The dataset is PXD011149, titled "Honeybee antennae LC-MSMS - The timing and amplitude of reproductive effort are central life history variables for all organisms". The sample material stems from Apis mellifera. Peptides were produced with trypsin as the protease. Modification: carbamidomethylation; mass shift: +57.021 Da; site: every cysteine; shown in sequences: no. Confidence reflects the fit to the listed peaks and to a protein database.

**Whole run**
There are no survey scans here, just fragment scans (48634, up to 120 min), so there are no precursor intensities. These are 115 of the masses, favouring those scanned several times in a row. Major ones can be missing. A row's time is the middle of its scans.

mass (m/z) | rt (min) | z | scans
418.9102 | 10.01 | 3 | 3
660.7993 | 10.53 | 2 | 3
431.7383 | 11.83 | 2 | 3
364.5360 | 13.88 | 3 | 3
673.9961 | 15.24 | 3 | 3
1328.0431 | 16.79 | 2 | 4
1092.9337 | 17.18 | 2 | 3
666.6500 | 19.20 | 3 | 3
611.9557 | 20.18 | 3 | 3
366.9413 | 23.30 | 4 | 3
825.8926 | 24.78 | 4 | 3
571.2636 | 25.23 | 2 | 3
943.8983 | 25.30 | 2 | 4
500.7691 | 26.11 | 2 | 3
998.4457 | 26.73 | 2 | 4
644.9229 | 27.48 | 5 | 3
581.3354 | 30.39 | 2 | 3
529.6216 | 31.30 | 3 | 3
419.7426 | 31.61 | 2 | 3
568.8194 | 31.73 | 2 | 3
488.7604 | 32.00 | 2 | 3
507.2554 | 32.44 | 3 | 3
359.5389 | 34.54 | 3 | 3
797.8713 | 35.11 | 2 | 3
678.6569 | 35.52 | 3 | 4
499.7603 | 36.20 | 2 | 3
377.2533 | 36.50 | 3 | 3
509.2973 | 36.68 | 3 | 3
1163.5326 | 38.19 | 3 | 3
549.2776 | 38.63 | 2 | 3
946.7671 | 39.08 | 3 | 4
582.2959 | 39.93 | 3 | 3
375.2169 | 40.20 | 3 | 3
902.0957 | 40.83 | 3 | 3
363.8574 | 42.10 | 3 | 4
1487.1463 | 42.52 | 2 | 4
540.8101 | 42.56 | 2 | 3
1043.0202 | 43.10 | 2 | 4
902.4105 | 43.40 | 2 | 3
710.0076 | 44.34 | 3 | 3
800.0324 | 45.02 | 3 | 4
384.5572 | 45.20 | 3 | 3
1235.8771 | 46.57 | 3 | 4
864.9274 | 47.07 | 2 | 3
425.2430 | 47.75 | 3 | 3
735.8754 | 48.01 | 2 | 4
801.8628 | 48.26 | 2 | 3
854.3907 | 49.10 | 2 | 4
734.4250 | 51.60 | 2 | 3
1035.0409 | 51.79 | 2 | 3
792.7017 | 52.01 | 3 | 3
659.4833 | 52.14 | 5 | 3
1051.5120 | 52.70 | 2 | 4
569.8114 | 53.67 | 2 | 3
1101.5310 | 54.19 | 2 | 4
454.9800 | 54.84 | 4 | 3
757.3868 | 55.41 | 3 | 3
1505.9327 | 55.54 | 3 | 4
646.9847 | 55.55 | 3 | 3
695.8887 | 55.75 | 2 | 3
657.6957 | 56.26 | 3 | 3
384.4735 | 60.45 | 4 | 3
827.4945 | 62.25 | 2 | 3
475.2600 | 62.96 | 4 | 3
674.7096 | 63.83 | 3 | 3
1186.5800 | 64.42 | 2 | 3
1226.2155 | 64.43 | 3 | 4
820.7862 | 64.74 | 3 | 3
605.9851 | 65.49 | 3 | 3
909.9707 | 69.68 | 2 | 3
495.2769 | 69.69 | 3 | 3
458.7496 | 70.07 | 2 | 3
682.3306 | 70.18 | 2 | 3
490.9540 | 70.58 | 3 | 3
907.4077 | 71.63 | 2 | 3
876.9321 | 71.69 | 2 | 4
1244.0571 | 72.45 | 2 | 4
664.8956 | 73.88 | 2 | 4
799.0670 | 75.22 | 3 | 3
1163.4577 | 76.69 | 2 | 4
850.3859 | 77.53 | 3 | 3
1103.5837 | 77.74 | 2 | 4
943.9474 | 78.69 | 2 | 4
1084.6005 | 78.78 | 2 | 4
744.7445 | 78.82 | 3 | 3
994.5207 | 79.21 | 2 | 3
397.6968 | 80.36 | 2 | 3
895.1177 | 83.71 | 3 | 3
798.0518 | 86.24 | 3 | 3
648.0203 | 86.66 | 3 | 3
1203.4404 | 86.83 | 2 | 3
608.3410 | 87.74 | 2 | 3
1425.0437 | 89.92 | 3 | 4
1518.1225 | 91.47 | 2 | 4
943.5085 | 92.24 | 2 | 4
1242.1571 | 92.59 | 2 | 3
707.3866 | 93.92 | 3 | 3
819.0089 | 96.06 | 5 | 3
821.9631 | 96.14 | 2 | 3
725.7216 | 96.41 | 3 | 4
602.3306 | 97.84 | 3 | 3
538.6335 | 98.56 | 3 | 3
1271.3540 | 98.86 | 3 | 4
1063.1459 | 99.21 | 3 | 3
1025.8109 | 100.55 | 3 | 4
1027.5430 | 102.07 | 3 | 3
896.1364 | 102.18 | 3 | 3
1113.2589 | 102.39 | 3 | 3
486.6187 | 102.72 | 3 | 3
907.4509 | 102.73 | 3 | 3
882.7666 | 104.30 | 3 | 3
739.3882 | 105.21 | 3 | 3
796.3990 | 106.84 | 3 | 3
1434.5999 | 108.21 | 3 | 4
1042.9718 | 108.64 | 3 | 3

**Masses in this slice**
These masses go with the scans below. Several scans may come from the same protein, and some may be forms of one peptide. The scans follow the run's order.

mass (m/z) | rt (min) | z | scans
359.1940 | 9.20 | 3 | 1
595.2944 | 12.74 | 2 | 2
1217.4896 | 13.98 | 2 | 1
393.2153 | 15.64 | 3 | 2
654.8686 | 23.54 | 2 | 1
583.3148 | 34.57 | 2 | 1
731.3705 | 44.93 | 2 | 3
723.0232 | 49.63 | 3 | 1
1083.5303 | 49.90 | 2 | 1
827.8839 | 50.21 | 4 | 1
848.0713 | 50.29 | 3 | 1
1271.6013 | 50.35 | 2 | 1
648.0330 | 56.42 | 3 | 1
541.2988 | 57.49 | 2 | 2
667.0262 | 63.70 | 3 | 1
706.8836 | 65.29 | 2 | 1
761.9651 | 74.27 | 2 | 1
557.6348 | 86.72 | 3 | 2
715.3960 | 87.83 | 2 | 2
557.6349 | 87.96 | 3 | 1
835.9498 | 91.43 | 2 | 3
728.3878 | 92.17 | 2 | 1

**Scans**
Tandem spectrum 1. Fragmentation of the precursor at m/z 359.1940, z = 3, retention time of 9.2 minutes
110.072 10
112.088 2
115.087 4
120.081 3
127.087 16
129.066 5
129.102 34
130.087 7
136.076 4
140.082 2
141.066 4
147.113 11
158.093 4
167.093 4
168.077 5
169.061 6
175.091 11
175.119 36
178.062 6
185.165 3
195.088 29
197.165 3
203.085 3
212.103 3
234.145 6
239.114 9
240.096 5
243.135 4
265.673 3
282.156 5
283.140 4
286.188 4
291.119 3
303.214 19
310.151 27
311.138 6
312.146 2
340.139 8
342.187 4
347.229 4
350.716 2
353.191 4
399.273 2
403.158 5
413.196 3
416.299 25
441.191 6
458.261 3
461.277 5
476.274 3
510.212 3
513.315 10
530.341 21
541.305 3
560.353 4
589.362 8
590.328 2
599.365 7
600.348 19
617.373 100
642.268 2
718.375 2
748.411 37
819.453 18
Fragment assignments: {"175.119": "y1", "303.214": "y2", "416.299": "y3", "530.341": "y4", "265.673": "y4++", "617.373": "y5", "748.411": "y6", "819.453": "y7", "286.188": "y2-NH3", "399.273": "y3-NH3", "513.315": "y4-NH3", "599.365": "y5-H2O", "600.348": "y5-NH3", "168.077": "b2-H2O", "169.061": "b2-NH3", "239.114": "b3-H2O", "240.096": "b3-NH3", "310.151": "b4-H2O", "311.138": "b4-NH3", "441.191": "b5-H2O", "642.268": "b7-H2O", "158.093": "a2", "353.191": "p-H2O+++", "129.066": "int GA", "175.091": "int AM-CO", "203.085": "int AM", "112.088": "immonium R-NH3"}
Hits: {"QGAAMSNLKR": 0.99}

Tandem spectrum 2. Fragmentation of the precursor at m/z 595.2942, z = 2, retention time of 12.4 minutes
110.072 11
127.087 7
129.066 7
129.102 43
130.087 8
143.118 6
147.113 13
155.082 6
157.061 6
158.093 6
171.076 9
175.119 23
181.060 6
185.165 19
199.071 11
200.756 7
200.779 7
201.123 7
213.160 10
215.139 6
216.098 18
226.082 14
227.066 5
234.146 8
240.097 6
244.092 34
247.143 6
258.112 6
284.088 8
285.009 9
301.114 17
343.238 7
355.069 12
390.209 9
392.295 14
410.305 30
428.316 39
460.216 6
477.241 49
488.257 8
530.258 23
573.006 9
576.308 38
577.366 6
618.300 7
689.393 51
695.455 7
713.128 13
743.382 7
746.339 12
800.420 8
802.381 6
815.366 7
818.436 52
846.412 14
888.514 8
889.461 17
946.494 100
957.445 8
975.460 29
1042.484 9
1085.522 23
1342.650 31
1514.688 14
Fragment assignments: {"175.119": "y1", "390.209": "y4", "477.241": "y5", "576.308": "y6", "689.393": "y7", "818.436": "y8", "946.494": "y10", "244.092": "b2", "301.114": "b3", "158.093": "y1-NH3", "460.216": "y5-NH3", "800.420": "y8-H2O", "226.082": "b2-H2O", "227.066": "b2-NH3", "284.088": "b3-NH3", "216.098": "a2", "129.066": "int GA", "185.165": "int LV-CO", "213.160": "int LV"}
Hits: {"NEGAELVSGGTR": 0.99}

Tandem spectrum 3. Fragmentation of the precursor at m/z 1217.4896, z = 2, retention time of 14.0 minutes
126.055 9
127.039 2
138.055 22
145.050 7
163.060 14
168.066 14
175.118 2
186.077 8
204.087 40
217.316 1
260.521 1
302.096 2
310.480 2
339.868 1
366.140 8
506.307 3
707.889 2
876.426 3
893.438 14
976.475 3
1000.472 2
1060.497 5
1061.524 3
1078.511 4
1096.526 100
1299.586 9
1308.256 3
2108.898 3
Fragment assignments: no ion series assigned
Hits: no confident match

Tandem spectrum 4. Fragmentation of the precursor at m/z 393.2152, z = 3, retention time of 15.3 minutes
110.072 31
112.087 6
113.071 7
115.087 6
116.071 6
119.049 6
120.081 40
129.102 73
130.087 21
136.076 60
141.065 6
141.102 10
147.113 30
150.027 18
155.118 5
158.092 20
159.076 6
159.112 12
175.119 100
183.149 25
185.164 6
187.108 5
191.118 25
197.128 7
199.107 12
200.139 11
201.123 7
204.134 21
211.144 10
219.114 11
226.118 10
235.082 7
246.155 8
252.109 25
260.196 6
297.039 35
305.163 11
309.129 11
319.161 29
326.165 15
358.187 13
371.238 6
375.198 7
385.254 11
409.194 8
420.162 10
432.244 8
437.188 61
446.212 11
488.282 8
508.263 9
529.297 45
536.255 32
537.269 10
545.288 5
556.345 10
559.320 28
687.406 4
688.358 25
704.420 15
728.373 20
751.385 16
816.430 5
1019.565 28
Fragment assignments: {"147.113": "y1", "204.134": "y2", "319.161": "y3", "432.244": "y4", "529.297": "y5", "252.109": "b2", "309.129": "b3", "437.188": "b4", "536.255": "b5", "129.102": "y1-H2O", "130.087": "y1-NH3", "187.108": "y2-NH3", "235.082": "b2-NH3", "420.162": "b4-NH3", "409.194": "a4", "508.263": "a5", "110.072": "immonium H"}
Hits: {"NHGQVIPIDGK": 0.99}

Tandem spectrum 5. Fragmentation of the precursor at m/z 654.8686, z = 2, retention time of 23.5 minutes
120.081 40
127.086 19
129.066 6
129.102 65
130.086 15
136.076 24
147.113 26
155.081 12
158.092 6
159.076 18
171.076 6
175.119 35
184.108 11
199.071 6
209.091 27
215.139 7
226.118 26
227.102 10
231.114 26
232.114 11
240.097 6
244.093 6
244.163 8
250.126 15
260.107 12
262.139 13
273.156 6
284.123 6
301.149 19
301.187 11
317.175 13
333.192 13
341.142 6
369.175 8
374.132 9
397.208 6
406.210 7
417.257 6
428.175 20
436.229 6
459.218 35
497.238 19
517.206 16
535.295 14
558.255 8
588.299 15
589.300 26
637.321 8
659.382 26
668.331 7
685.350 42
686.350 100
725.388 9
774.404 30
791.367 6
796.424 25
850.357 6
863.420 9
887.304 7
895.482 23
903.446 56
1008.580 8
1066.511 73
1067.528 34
Fragment assignments: {"147.113": "y1", "262.139": "y2", "725.388": "y6", "796.424": "y7", "895.482": "y8", "1008.580": "y9", "159.076": "b2", "301.149": "b4", "129.102": "y1-H2O", "130.086": "y1-NH3", "273.156": "a4"}
Hits: {"TGAALVAHNLVDK": 0.90}

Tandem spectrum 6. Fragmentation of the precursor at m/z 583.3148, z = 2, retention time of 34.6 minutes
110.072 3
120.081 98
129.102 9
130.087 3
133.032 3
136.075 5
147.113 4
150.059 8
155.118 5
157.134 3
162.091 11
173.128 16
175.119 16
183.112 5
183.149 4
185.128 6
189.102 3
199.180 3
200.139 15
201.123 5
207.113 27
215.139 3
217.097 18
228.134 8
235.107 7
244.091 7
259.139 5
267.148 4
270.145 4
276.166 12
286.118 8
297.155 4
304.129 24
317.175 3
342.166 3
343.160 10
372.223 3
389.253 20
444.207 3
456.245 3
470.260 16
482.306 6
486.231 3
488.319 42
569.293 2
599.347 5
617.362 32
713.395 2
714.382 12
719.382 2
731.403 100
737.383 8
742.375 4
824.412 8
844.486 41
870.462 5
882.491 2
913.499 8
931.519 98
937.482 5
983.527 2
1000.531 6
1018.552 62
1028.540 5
Fragment assignments: {"175.119": "y1", "276.166": "y2", "389.253": "y3", "488.319": "y4", "617.362": "y5", "731.403": "y6", "844.486": "y7", "931.519": "y8", "1018.552": "y9", "235.107": "b2", "259.139": "y2-NH3", "372.223": "y3-NH3", "599.347": "y5-H2O", "713.395": "y6-H2O", "714.382": "y6-NH3", "217.097": "b2-H2O", "304.129": "b3-H2O", "207.113": "a2", "173.128": "int SL-CO", "183.112": "int SL-H2O", "200.139": "int LN-CO", "201.123": "int SL", "215.139": "int IT", "228.134": "int LN", "244.091": "int NE", "343.160": "int NEV", "444.207": "int SLNE", "456.245": "int LNEV", "120.081": "immonium F"}
Hits: {"FSSLNEVITR": 0.99}

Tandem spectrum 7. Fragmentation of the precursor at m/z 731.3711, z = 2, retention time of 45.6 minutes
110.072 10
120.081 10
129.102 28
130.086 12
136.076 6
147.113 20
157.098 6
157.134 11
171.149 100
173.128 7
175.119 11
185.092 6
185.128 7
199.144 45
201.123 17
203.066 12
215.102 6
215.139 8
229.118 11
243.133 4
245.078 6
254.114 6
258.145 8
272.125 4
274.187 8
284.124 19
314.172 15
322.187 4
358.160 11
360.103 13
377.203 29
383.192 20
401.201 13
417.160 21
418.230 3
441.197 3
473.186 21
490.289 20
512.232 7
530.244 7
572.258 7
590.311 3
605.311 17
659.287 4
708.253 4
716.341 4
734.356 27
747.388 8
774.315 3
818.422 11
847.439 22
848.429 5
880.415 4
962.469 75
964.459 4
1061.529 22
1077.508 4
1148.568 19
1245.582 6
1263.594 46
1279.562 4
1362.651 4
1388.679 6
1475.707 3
Fragment assignments: {"147.113": "y1", "377.203": "y3", "490.289": "y4", "605.311": "y5", "734.356": "y6", "847.439": "y7", "962.469": "y8", "1061.529": "y9", "1148.568": "y10", "1263.594": "y11", "1362.651": "y12", "199.144": "b2", "314.172": "b3", "401.201": "b4", "129.102": "y1-H2O", "130.086": "y1-NH3", "258.145": "y2-H2O", "716.341": "y6-H2O", "1245.582": "y11-H2O", "383.192": "b4-H2O", "171.149": "a2", "201.123": "int DI-CO", "203.066": "int DS", "215.102": "int VD", "215.139": "int IT", "229.118": "int DI", "243.133": "int IE", "245.078": "int ED", "358.160": "int DIE", "417.160": "int DSVD", "473.186": "int DIED"}
Hits: {"VVDSVDIEDITEK": 0.99}

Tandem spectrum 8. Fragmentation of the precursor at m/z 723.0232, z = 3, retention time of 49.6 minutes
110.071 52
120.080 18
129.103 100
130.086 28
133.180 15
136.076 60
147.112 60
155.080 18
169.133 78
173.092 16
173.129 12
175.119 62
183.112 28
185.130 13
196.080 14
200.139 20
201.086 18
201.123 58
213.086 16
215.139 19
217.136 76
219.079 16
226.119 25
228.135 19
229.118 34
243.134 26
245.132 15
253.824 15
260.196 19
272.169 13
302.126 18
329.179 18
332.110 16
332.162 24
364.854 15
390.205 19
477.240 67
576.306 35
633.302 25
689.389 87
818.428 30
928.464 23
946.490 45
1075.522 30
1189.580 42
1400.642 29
Fragment assignments: {"175.119": "y1", "390.205": "y4", "477.240": "y5", "576.306": "y6", "689.389": "y7", "818.428": "y8", "946.490": "y10", "1075.522": "y11", "1189.580": "y12", "245.132": "b2", "332.162": "b3", "928.464": "y10-H2O", "217.136": "a2"}
Hits: {"IMSMIESGKNEGAELVSGGTR isolated at M+1": 0.99}

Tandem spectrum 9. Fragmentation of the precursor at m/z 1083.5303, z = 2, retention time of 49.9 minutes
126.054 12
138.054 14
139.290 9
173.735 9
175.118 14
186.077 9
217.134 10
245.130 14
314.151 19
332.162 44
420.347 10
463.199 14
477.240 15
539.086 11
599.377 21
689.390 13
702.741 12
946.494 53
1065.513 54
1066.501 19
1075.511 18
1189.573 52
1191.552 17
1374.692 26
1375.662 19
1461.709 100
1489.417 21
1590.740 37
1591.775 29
Relative to scan 2, the neutral mass is about 976.47 Da heavier. Shared peaks include that scan's y1, y5, y7 and y10.
Fragment assignments: {"175.118": "y1", "477.240": "y5", "689.390": "y7", "946.494": "y10", "1189.573": "y12", "1374.692": "y14", "1461.709": "y15", "245.130": "b2", "332.162": "b3", "463.199": "b4", "1590.740": "b15", "314.151": "b3-H2O", "217.134": "a2"}
Hits: {"IMSMIESGKNEGAELVSGGTR": 0.99}

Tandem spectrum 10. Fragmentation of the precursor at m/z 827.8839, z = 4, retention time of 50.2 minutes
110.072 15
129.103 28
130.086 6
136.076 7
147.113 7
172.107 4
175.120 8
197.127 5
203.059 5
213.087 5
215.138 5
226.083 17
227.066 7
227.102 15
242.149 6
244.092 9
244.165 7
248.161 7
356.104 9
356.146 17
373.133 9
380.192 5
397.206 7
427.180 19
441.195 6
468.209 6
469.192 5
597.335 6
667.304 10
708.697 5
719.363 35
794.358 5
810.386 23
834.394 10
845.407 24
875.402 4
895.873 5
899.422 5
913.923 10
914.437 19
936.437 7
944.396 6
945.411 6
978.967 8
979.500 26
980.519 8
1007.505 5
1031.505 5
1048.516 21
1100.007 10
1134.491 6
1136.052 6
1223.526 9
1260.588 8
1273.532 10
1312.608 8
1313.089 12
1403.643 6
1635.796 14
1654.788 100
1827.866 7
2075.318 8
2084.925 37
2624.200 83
Fragment assignments: {"175.120": "y1", "719.363": "y6", "834.394": "y7", "1048.516": "y9", "1260.588": "y11", "845.407": "y15++", "913.923": "y16++", "2084.925": "y18", "2624.200": "y23", "1312.608": "y23++", "875.402": "y23+++", "244.092": "b2", "373.133": "b3", "1031.505": "y9-NH3", "1403.643": "y25-NH3++", "226.083": "b2-H2O", "227.066": "b2-NH3", "356.104": "b3-NH3", "468.209": "b4-H2O", "469.192": "b4-NH3", "667.304": "b6-H2O", "197.127": "int TI-H2O", "213.087": "int PD", "215.138": "int TI", "227.102": "int PE", "242.149": "int LQ", "356.146": "int PEE", "427.180": "int APEE", "110.072": "immonium H"}
Hits: {"QDELQAPEEAIEEHGDRTPDTIDTEVSQR": 0.90}

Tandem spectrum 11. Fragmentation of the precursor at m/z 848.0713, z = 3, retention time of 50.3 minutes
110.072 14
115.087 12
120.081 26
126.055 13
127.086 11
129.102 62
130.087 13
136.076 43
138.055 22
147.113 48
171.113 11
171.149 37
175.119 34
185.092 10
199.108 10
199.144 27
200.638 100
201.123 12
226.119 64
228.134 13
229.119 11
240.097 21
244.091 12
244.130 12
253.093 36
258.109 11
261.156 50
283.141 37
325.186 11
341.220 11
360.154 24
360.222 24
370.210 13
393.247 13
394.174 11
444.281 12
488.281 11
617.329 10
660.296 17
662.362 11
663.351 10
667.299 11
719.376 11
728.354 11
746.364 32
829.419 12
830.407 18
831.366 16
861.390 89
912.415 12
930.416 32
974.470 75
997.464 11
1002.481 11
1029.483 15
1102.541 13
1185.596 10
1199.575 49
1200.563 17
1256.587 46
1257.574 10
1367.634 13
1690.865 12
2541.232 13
Fragment assignments: {"147.113": "y1", "261.156": "y2", "360.222": "y3", "488.281": "y4", "617.329": "y5", "746.364": "y6", "861.390": "y7", "974.470": "y8", "1102.541": "y9", "1199.575": "y10", "199.144": "b2", "370.210": "b4", "930.416": "b9", "1029.483": "b10", "129.102": "y1-H2O", "130.087": "y1-NH3", "244.130": "y2-NH3", "728.354": "y6-H2O", "1367.634": "y12-NH3", "912.415": "b9-H2O", "171.149": "a2", "201.123": "int VE-CO", "226.119": "int PQ", "228.134": "int QV", "229.119": "int VE", "240.097": "int EQ-H2O", "258.109": "int EQ", "283.141": "int QGP", "360.154": "int PFD", "660.296": "int PFDSNV", "120.081": "immonium F"}
Hits: {"VVGNPFDSNVEQGPQIDEEQVNK": 0.99}

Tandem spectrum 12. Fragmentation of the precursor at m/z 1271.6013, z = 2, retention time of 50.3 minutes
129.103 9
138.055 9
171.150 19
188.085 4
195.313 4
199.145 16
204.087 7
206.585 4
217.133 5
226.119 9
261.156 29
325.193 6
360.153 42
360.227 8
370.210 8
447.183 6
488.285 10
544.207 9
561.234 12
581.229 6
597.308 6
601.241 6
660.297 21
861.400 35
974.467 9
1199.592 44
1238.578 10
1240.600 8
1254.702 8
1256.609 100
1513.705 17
Same neutral mass as scan 11, at another charge and at about the same time. The peaks in common include scan 11's b2, b4, y2, y3, y4, y7 and y10.
Fragment assignments: {"261.156": "y2", "360.227": "y3", "488.285": "y4", "861.400": "y7", "1199.592": "y10", "1256.609": "y11", "1513.705": "y13", "199.145": "b2", "370.210": "b4", "129.103": "y1-H2O", "597.308": "b6-NH3", "171.150": "a2", "226.119": "int PQ", "561.234": "int PFDSN", "660.297": "int PFDSNV"}
Hits: {"VVGNPFDSNVEQGPQIDEEQVNK": 0.90}

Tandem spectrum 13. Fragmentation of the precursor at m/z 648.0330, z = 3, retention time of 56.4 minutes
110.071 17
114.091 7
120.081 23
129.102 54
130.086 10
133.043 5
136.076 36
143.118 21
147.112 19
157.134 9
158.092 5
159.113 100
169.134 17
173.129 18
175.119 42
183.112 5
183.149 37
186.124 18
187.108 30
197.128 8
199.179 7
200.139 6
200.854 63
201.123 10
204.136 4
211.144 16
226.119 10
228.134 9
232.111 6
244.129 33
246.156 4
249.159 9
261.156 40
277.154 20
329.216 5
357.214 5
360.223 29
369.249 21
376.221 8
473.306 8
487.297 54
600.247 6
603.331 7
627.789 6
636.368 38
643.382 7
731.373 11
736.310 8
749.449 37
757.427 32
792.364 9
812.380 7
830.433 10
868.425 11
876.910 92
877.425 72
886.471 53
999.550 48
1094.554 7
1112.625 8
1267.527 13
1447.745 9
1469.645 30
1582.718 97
Fragment assignments: {"147.112": "y1", "261.156": "y2", "360.223": "y3", "473.306": "y4", "636.368": "y5", "749.449": "y6", "1447.745": "y12", "197.128": "b2", "1094.554": "b10", "129.102": "y1-H2O", "130.086": "y1-NH3", "244.129": "y2-NH3", "169.134": "a2", "133.043": "immonium C(cam)", "136.076": "immonium Y"}
Hits: {"VPIGKPLDNCVIYIVNK": 0.99}

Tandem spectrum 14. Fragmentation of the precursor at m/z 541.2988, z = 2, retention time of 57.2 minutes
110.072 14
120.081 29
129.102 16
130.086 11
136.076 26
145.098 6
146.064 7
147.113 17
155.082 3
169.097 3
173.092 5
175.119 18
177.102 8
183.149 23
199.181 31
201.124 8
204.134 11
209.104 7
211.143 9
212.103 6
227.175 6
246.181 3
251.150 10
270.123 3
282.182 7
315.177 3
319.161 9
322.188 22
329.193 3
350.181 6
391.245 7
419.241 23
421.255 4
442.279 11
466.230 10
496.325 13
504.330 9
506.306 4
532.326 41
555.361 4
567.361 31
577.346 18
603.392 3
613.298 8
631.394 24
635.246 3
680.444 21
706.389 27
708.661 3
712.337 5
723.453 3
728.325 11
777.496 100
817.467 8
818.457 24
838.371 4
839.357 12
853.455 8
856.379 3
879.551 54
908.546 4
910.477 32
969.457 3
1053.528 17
Fragment assignments: {"147.113": "y1", "246.181": "y2", "496.325": "y4", "567.361": "y5", "680.444": "y6", "777.496": "y7", "908.546": "y8", "129.102": "y1-H2O", "130.086": "y1-NH3", "146.064": "a1", "282.182": "int PIA", "322.188": "int IAH", "419.241": "int PIAH", "421.255": "int AHLV", "532.326": "int PIAHL", "631.394": "int PIAHLV", "110.072": "immonium H"}
Hits: {"(ac)-MMPIAHLVK": 0.99}
Apparently also in the isolation window: ATGFEAFLAR (2+), giving b2 173.092, y1 175.119, y4 506.306, y5 577.346, y6 706.389, y7 853.455, y8 910.477

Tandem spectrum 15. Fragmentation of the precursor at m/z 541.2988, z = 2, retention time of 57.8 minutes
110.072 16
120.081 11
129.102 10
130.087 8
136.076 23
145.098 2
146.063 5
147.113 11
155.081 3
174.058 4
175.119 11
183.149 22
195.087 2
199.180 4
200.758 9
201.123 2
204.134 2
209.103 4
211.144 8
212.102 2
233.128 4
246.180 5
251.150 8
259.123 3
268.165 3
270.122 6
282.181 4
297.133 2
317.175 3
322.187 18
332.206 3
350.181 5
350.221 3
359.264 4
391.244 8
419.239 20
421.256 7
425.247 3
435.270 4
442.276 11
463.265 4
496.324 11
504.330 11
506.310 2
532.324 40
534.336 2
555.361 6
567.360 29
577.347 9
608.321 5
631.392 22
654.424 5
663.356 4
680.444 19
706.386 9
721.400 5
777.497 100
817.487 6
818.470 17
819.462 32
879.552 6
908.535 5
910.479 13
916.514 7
Same precursor as scan 14. Shared peaks include that scan's y1, y2, y4, y5, y6, y7 and y8.
Fragment assignments: {"147.113": "y1", "246.180": "y2", "359.264": "y3", "496.324": "y4", "567.360": "y5", "680.444": "y6", "777.497": "y7", "908.535": "y8", "174.058": "b1", "129.102": "y1-H2O", "130.087": "y1-NH3", "146.063": "a1", "282.181": "int PIA", "322.187": "int IAH", "419.239": "int PIAH", "421.256": "int AHLV", "435.270": "int IAHL", "532.324": "int PIAHL", "631.392": "int PIAHLV", "110.072": "immonium H"}
Hits: {"(ac)-MMPIAHLVK": 0.99}

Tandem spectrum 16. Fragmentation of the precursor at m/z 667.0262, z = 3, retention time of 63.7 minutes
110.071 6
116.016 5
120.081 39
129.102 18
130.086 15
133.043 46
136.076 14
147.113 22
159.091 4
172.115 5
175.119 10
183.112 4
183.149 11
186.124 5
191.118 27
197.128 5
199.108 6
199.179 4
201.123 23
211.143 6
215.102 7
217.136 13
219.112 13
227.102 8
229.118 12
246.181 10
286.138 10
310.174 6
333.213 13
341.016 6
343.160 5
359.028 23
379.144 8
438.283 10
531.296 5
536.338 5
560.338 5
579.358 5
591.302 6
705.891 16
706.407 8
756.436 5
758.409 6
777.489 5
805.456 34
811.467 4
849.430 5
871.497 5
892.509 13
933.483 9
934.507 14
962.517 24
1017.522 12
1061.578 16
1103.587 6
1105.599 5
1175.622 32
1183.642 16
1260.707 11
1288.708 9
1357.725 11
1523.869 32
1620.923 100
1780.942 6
Fragment assignments: {"147.113": "y1", "246.181": "y2", "333.213": "y3", "560.338": "y5", "1183.642": "y11", "705.891": "y13++", "1523.869": "y14", "1620.923": "y15", "1780.942": "y16", "219.112": "b2", "379.144": "b3", "129.102": "y1-H2O", "130.086": "y1-NH3", "191.118": "a2", "438.283": "int PLAR", "120.081": "immonium F", "133.043": "immonium C(cam)"}
Hits: {"AFCPLARPPCGLVNLSVK": 0.99}

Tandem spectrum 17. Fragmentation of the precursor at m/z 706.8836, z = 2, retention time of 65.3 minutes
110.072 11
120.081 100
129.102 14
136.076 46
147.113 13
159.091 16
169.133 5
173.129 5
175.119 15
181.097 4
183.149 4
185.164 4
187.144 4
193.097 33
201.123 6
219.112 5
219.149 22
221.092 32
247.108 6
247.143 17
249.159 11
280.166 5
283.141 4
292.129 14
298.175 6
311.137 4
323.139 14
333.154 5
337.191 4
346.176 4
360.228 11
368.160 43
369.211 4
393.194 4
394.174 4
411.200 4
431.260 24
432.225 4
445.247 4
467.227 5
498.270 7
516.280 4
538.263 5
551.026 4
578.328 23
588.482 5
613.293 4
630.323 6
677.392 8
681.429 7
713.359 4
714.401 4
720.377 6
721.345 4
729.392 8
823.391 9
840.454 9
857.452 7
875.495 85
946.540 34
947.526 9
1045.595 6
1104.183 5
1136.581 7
Fragment assignments: {"147.113": "y1", "360.228": "y3", "431.260": "y4", "578.328": "y5", "677.392": "y6", "875.495": "y8", "946.540": "y9", "1045.595": "y10", "221.092": "b2", "368.160": "b3", "467.227": "b4", "538.263": "b5", "129.102": "y1-H2O", "193.097": "a2", "173.129": "int TV-CO", "201.123": "int TV", "219.112": "int FA", "219.149": "int FV-CO", "247.143": "int FV", "280.166": "int PTV-H2O", "283.141": "int YF-CO", "298.175": "int PTV", "311.137": "int YF", "333.154": "int FAN", "369.211": "int VAPT", "432.225": "int VFAN", "516.280": "int PTVFA", "630.323": "int PTVFAN", "120.081": "immonium F", "136.076": "immonium Y"}
Hits: {"GYFVAPTVFANVK": 0.99}

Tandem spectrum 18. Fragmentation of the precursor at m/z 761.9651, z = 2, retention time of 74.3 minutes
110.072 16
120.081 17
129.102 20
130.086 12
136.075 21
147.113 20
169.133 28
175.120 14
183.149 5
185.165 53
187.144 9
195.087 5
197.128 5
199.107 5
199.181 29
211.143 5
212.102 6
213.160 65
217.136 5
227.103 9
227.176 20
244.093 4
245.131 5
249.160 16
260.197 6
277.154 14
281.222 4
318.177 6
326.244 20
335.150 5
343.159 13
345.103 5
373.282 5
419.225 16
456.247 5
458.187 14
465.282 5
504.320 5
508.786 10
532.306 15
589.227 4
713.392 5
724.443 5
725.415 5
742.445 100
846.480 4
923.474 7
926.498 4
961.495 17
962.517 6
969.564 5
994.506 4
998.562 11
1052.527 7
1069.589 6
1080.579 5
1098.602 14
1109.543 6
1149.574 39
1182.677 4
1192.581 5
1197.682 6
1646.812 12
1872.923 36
Fragment assignments: {"147.113": "y1", "318.177": "y3", "419.225": "y4", "532.306": "y5", "742.445": "y7", "969.564": "y9", "1197.682": "y11", "213.160": "b2", "326.244": "b3", "129.102": "y1-H2O", "130.086": "y1-NH3", "725.415": "y7-NH3", "185.165": "a2", "343.159": "int VEN", "456.247": "int IVEN"}
Hits: {"VIIVENIPLLTNGK": 0.99}
Apparently also in the isolation window: IITHPNFNGNTLDNDIMLIK (3+), giving b2 227.176, y2 260.197, y3 373.282, b4 465.282, y4 504.320, y7 846.480, y8 961.495, b9 994.506

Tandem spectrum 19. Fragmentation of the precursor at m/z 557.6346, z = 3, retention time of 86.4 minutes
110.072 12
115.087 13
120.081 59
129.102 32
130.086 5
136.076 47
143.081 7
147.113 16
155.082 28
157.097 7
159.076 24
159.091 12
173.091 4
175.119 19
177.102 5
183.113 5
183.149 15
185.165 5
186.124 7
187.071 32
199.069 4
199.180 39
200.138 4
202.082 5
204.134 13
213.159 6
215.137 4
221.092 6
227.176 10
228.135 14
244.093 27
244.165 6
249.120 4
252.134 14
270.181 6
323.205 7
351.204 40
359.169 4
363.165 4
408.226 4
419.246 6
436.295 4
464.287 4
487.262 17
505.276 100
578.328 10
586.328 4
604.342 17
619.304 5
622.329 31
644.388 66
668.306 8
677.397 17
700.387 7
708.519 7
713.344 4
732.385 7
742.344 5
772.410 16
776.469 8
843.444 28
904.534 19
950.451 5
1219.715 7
Fragment assignments: {"147.113": "y1", "204.134": "y2", "351.204": "y3", "408.226": "y4", "505.276": "y5", "604.342": "y6", "187.071": "b2", "244.093": "b3", "129.102": "y1-H2O", "130.086": "y1-NH3", "186.124": "y2-H2O", "159.076": "a2", "252.134": "int PPG", "270.181": "int GVI", "359.169": "int PGFG", "464.287": "int PPGVI", "578.328": "int PPGVIN", "120.081": "immonium F"}
Hits: {"DAGFPPGVINVVPGFGK": 0.99}

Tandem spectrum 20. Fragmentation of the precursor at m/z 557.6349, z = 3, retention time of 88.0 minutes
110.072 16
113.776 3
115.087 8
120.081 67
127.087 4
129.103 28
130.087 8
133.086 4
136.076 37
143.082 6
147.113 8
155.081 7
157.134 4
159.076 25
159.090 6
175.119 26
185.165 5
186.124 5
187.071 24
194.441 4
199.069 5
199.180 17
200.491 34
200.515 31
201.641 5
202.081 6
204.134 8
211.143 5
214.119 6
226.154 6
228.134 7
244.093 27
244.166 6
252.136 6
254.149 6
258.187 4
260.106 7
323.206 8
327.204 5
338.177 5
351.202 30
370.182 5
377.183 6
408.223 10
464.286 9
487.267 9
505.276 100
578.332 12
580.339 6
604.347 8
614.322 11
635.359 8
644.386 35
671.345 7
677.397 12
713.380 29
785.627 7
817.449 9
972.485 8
Same precursor as scan 19, but 2 min later. Shared peaks include that scan's b2, b3, y1, y2, y3, y4, y5 and y6.
Fragment assignments: {"147.113": "y1", "204.134": "y2", "351.202": "y3", "408.223": "y4", "505.276": "y5", "604.347": "y6", "817.449": "y8", "187.071": "b2", "244.093": "b3", "129.103": "y1-H2O", "130.087": "y1-NH3", "186.124": "y2-H2O", "159.076": "a2", "252.136": "int PPG", "254.149": "int PGV", "327.204": "int VIN", "464.286": "int PPGVI", "578.332": "int PPGVIN", "120.081": "immonium F"}
Hits: {"DAGFPPGVINVVPGFGK": 0.99}

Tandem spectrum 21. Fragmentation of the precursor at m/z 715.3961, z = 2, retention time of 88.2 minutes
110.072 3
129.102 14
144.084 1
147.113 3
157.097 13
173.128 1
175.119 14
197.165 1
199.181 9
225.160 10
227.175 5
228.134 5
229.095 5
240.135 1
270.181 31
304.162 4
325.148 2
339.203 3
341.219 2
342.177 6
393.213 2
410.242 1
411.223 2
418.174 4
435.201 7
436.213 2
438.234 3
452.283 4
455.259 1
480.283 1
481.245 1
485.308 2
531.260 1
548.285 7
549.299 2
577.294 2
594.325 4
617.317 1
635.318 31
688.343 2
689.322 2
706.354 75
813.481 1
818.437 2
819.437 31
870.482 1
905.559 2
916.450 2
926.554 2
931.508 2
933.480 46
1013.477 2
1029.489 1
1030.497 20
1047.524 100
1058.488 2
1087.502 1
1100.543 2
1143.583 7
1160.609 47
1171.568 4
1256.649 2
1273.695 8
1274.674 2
Fragment assignments: {"175.119": "y1", "304.162": "y2", "435.201": "y3", "548.285": "y4", "635.318": "y5", "706.354": "y6", "819.437": "y7", "933.480": "y8", "1047.524": "y9", "1160.609": "y10", "1273.695": "y11", "157.097": "b2", "270.181": "b3", "418.174": "y3-NH3", "531.260": "y4-NH3", "688.343": "y6-H2O", "689.322": "y6-NH3", "916.450": "y8-NH3", "1030.497": "y9-NH3", "1143.583": "y10-NH3", "480.283": "b5-NH3", "594.325": "b6-NH3", "129.102": "a2", "199.181": "int LL-CO", "227.175": "int LL", "228.134": "int LN", "341.219": "int LLN", "342.177": "int LNN", "455.259": "int LLNN"}
Hits: {"GVLLNNLASLMER": 0.99}

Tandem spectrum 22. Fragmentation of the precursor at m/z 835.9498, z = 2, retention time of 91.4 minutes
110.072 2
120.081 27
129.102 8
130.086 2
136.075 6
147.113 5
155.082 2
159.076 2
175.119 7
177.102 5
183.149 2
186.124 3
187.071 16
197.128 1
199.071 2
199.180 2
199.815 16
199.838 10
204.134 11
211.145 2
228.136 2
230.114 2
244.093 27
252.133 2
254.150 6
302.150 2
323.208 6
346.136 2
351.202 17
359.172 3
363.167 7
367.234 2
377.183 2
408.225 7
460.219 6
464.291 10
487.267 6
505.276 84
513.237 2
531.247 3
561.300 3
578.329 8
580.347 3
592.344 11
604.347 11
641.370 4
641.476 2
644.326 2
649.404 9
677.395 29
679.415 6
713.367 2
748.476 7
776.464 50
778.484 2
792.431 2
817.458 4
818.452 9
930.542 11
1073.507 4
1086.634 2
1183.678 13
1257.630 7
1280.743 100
The same neutral mass as scan 20, at another charge, but 3 min later. Recurring here: that scan's b3, y1, y2, y3, y4, y5, y6 and y8.
Fragment assignments: {"147.113": "y1", "204.134": "y2", "351.202": "y3", "408.225": "y4", "505.276": "y5", "604.347": "y6", "817.458": "y8", "930.542": "y9", "1086.634": "y11", "1183.678": "y12", "592.344": "y12++", "1280.743": "y13", "187.071": "b2", "244.093": "b3", "129.102": "y1-H2O", "130.086": "y1-NH3", "186.124": "y2-H2O", "159.076": "a2", "155.082": "int PG", "197.128": "int VP", "228.136": "int IN", "252.133": "int PPG", "254.150": "int PGV", "302.150": "int GFP", "359.172": "int PGFG", "367.234": "int PGVI", "578.329": "int PPGVIN", "580.347": "int PGVINV", "120.081": "immonium F"}
Hits: {"DAGFPPGVINVVPGFGK": 0.99}

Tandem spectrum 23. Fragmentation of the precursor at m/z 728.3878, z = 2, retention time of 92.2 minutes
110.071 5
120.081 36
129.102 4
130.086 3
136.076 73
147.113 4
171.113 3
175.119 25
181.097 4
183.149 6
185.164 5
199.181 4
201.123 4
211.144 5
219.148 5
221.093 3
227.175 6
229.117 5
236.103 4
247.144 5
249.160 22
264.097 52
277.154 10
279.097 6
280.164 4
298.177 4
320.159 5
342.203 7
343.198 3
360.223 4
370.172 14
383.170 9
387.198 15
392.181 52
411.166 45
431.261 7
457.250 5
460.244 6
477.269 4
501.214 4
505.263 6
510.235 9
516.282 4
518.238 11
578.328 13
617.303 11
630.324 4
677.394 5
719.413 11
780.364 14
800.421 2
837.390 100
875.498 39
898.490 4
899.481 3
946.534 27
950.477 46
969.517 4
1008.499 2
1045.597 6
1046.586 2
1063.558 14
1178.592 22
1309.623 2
Compared with scan 17, this peptide measures about 43.01 Da heavier. The peaks in common include that scan's y1, y3, y4, y5, y6, y8, y9 and y10. Shifted by that mass: that scan's b2 to 264.097, b3 to 411.166, b4 to 510.235.
Fragment assignments: {"147.113": "y1", "360.223": "y3", "431.261": "y4", "578.328": "y5", "677.394": "y6", "875.498": "y8", "946.534": "y9", "1045.597": "y10", "264.097": "b2", "411.166": "b3", "510.235": "b4", "129.102": "y1-H2O", "130.086": "y1-NH3", "343.198": "y3-NH3", "236.103": "a2", "383.170": "a3", "171.113": "int VA", "201.123": "int TV", "219.148": "int FV-CO", "247.144": "int FV", "280.164": "int PTV-H2O", "298.177": "int PTV", "516.282": "int PTVFA", "630.324": "int PTVFAN", "120.081": "immonium F", "136.076": "immonium Y"}
Hits: {"(carb)-GYFVAPTVFANVK": 0.85, "anything else": 0.15}

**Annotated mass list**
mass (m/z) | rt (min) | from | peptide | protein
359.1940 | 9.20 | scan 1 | QGAAMSNLKR | Aldehyde dehydrogenase, mitochondrial (A0A7M7R7A7)
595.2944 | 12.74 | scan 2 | NEGAELVSGGTR | Aldehyde dehydrogenase, mitochondrial (A0A7M7R7A7)
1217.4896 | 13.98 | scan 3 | unknown | -
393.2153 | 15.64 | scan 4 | NHGQVIPIDGK | Aldehyde dehydrogenase, mitochondrial (A0A7M7R7A7)
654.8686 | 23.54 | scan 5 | TGAALVAHNLVDK | Aldehyde dehydrogenase, mitochondrial (A0A7M7R7A7)
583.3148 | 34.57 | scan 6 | FSSLNEVITR | Aldehyde dehydrogenase, mitochondrial (A0A7M7R7A7)
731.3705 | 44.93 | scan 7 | VVDSVDIEDITEK | CDGSH iron-sulfur domain-containing protein 2 homologue (A0A7M7GMV3)
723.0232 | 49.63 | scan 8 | IMSMIESGKNEGAELVSGGTR isolated at M+1 | Aldehyde dehydrogenase, mitochondrial (A0A7M7R7A7)
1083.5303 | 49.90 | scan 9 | IMSMIESGKNEGAELVSGGTR | Aldehyde dehydrogenase, mitochondrial (A0A7M7R7A7)
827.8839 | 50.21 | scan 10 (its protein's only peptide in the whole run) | QDELQAPEEAIEEHGDRTPDTIDTEVSQR | Uncharacterized protein LOC726307 isoform X1 (A0A7M7LSB5) (rests on one peptide)
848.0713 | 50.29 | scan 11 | VVGNPFDSNVEQGPQIDEEQVNK | Aldehyde dehydrogenase, mitochondrial (A0A7M7R7A7)
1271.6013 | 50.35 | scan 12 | VVGNPFDSNVEQGPQIDEEQVNK | Aldehyde dehydrogenase, mitochondrial (A0A7M7R7A7)
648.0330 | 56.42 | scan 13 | VPIGKPLDNCVIYIVNK | Uncharacterized protein LOC409109 (A0A7M7IKW7)
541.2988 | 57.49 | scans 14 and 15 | (ac)-MMPIAHLVK | CDGSH iron-sulfur domain-containing protein 2 homologue (A0A7M7GMV3)
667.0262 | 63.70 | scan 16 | AFCPLARPPCGLVNLSVK | CDGSH iron-sulfur domain-containing protein 2 homologue (A0A7M7GMV3)
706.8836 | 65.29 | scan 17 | GYFVAPTVFANVK | Aldehyde dehydrogenase, mitochondrial (A0A7M7R7A7)
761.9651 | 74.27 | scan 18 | VIIVENIPLLTNGK | Uncharacterized protein LOC409109 (A0A7M7IKW7)
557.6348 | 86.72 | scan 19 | DAGFPPGVINVVPGFGK | Aldehyde dehydrogenase, mitochondrial (A0A7M7R7A7)
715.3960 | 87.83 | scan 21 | GVLLNNLASLMER | Aldehyde dehydrogenase, mitochondrial (A0A7M7R7A7)
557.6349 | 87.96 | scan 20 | DAGFPPGVINVVPGFGK | Aldehyde dehydrogenase, mitochondrial (A0A7M7R7A7)
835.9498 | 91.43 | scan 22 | DAGFPPGVINVVPGFGK | Aldehyde dehydrogenase, mitochondrial (A0A7M7R7A7)
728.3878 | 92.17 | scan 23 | (carb)-GYFVAPTVFANVK | Aldehyde dehydrogenase, mitochondrial (A0A7M7R7A7)

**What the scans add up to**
- Scans 1, 2, 4, 5, 6, 8, 9, 11, 12, 17, 19, 20, 21, 22 and 23: 10 peptides of Aldehyde dehydrogenase, mitochondrial (550687, A0A7M7R7A7). These scans cover residues 96-108, 150-160, 221-250, 265-274, 340-383, 388-400 and 420-429 of its 510 residues.
- Scans 7, 14, 15 and 16: 3 peptides of CDGSH iron-sulfur domain-containing protein 2 homologue (410636, A0A7M7GMV3). These scans cover residues 1-9, 60-77 and 83-95 of its 135 residues.
- Scans 13 and 18: 2 peptides of Uncharacterized protein LOC409109 (LOC409109, A0A7M7IKW7). These scans cover residues 354-370 and 513-526 of its 860 residues.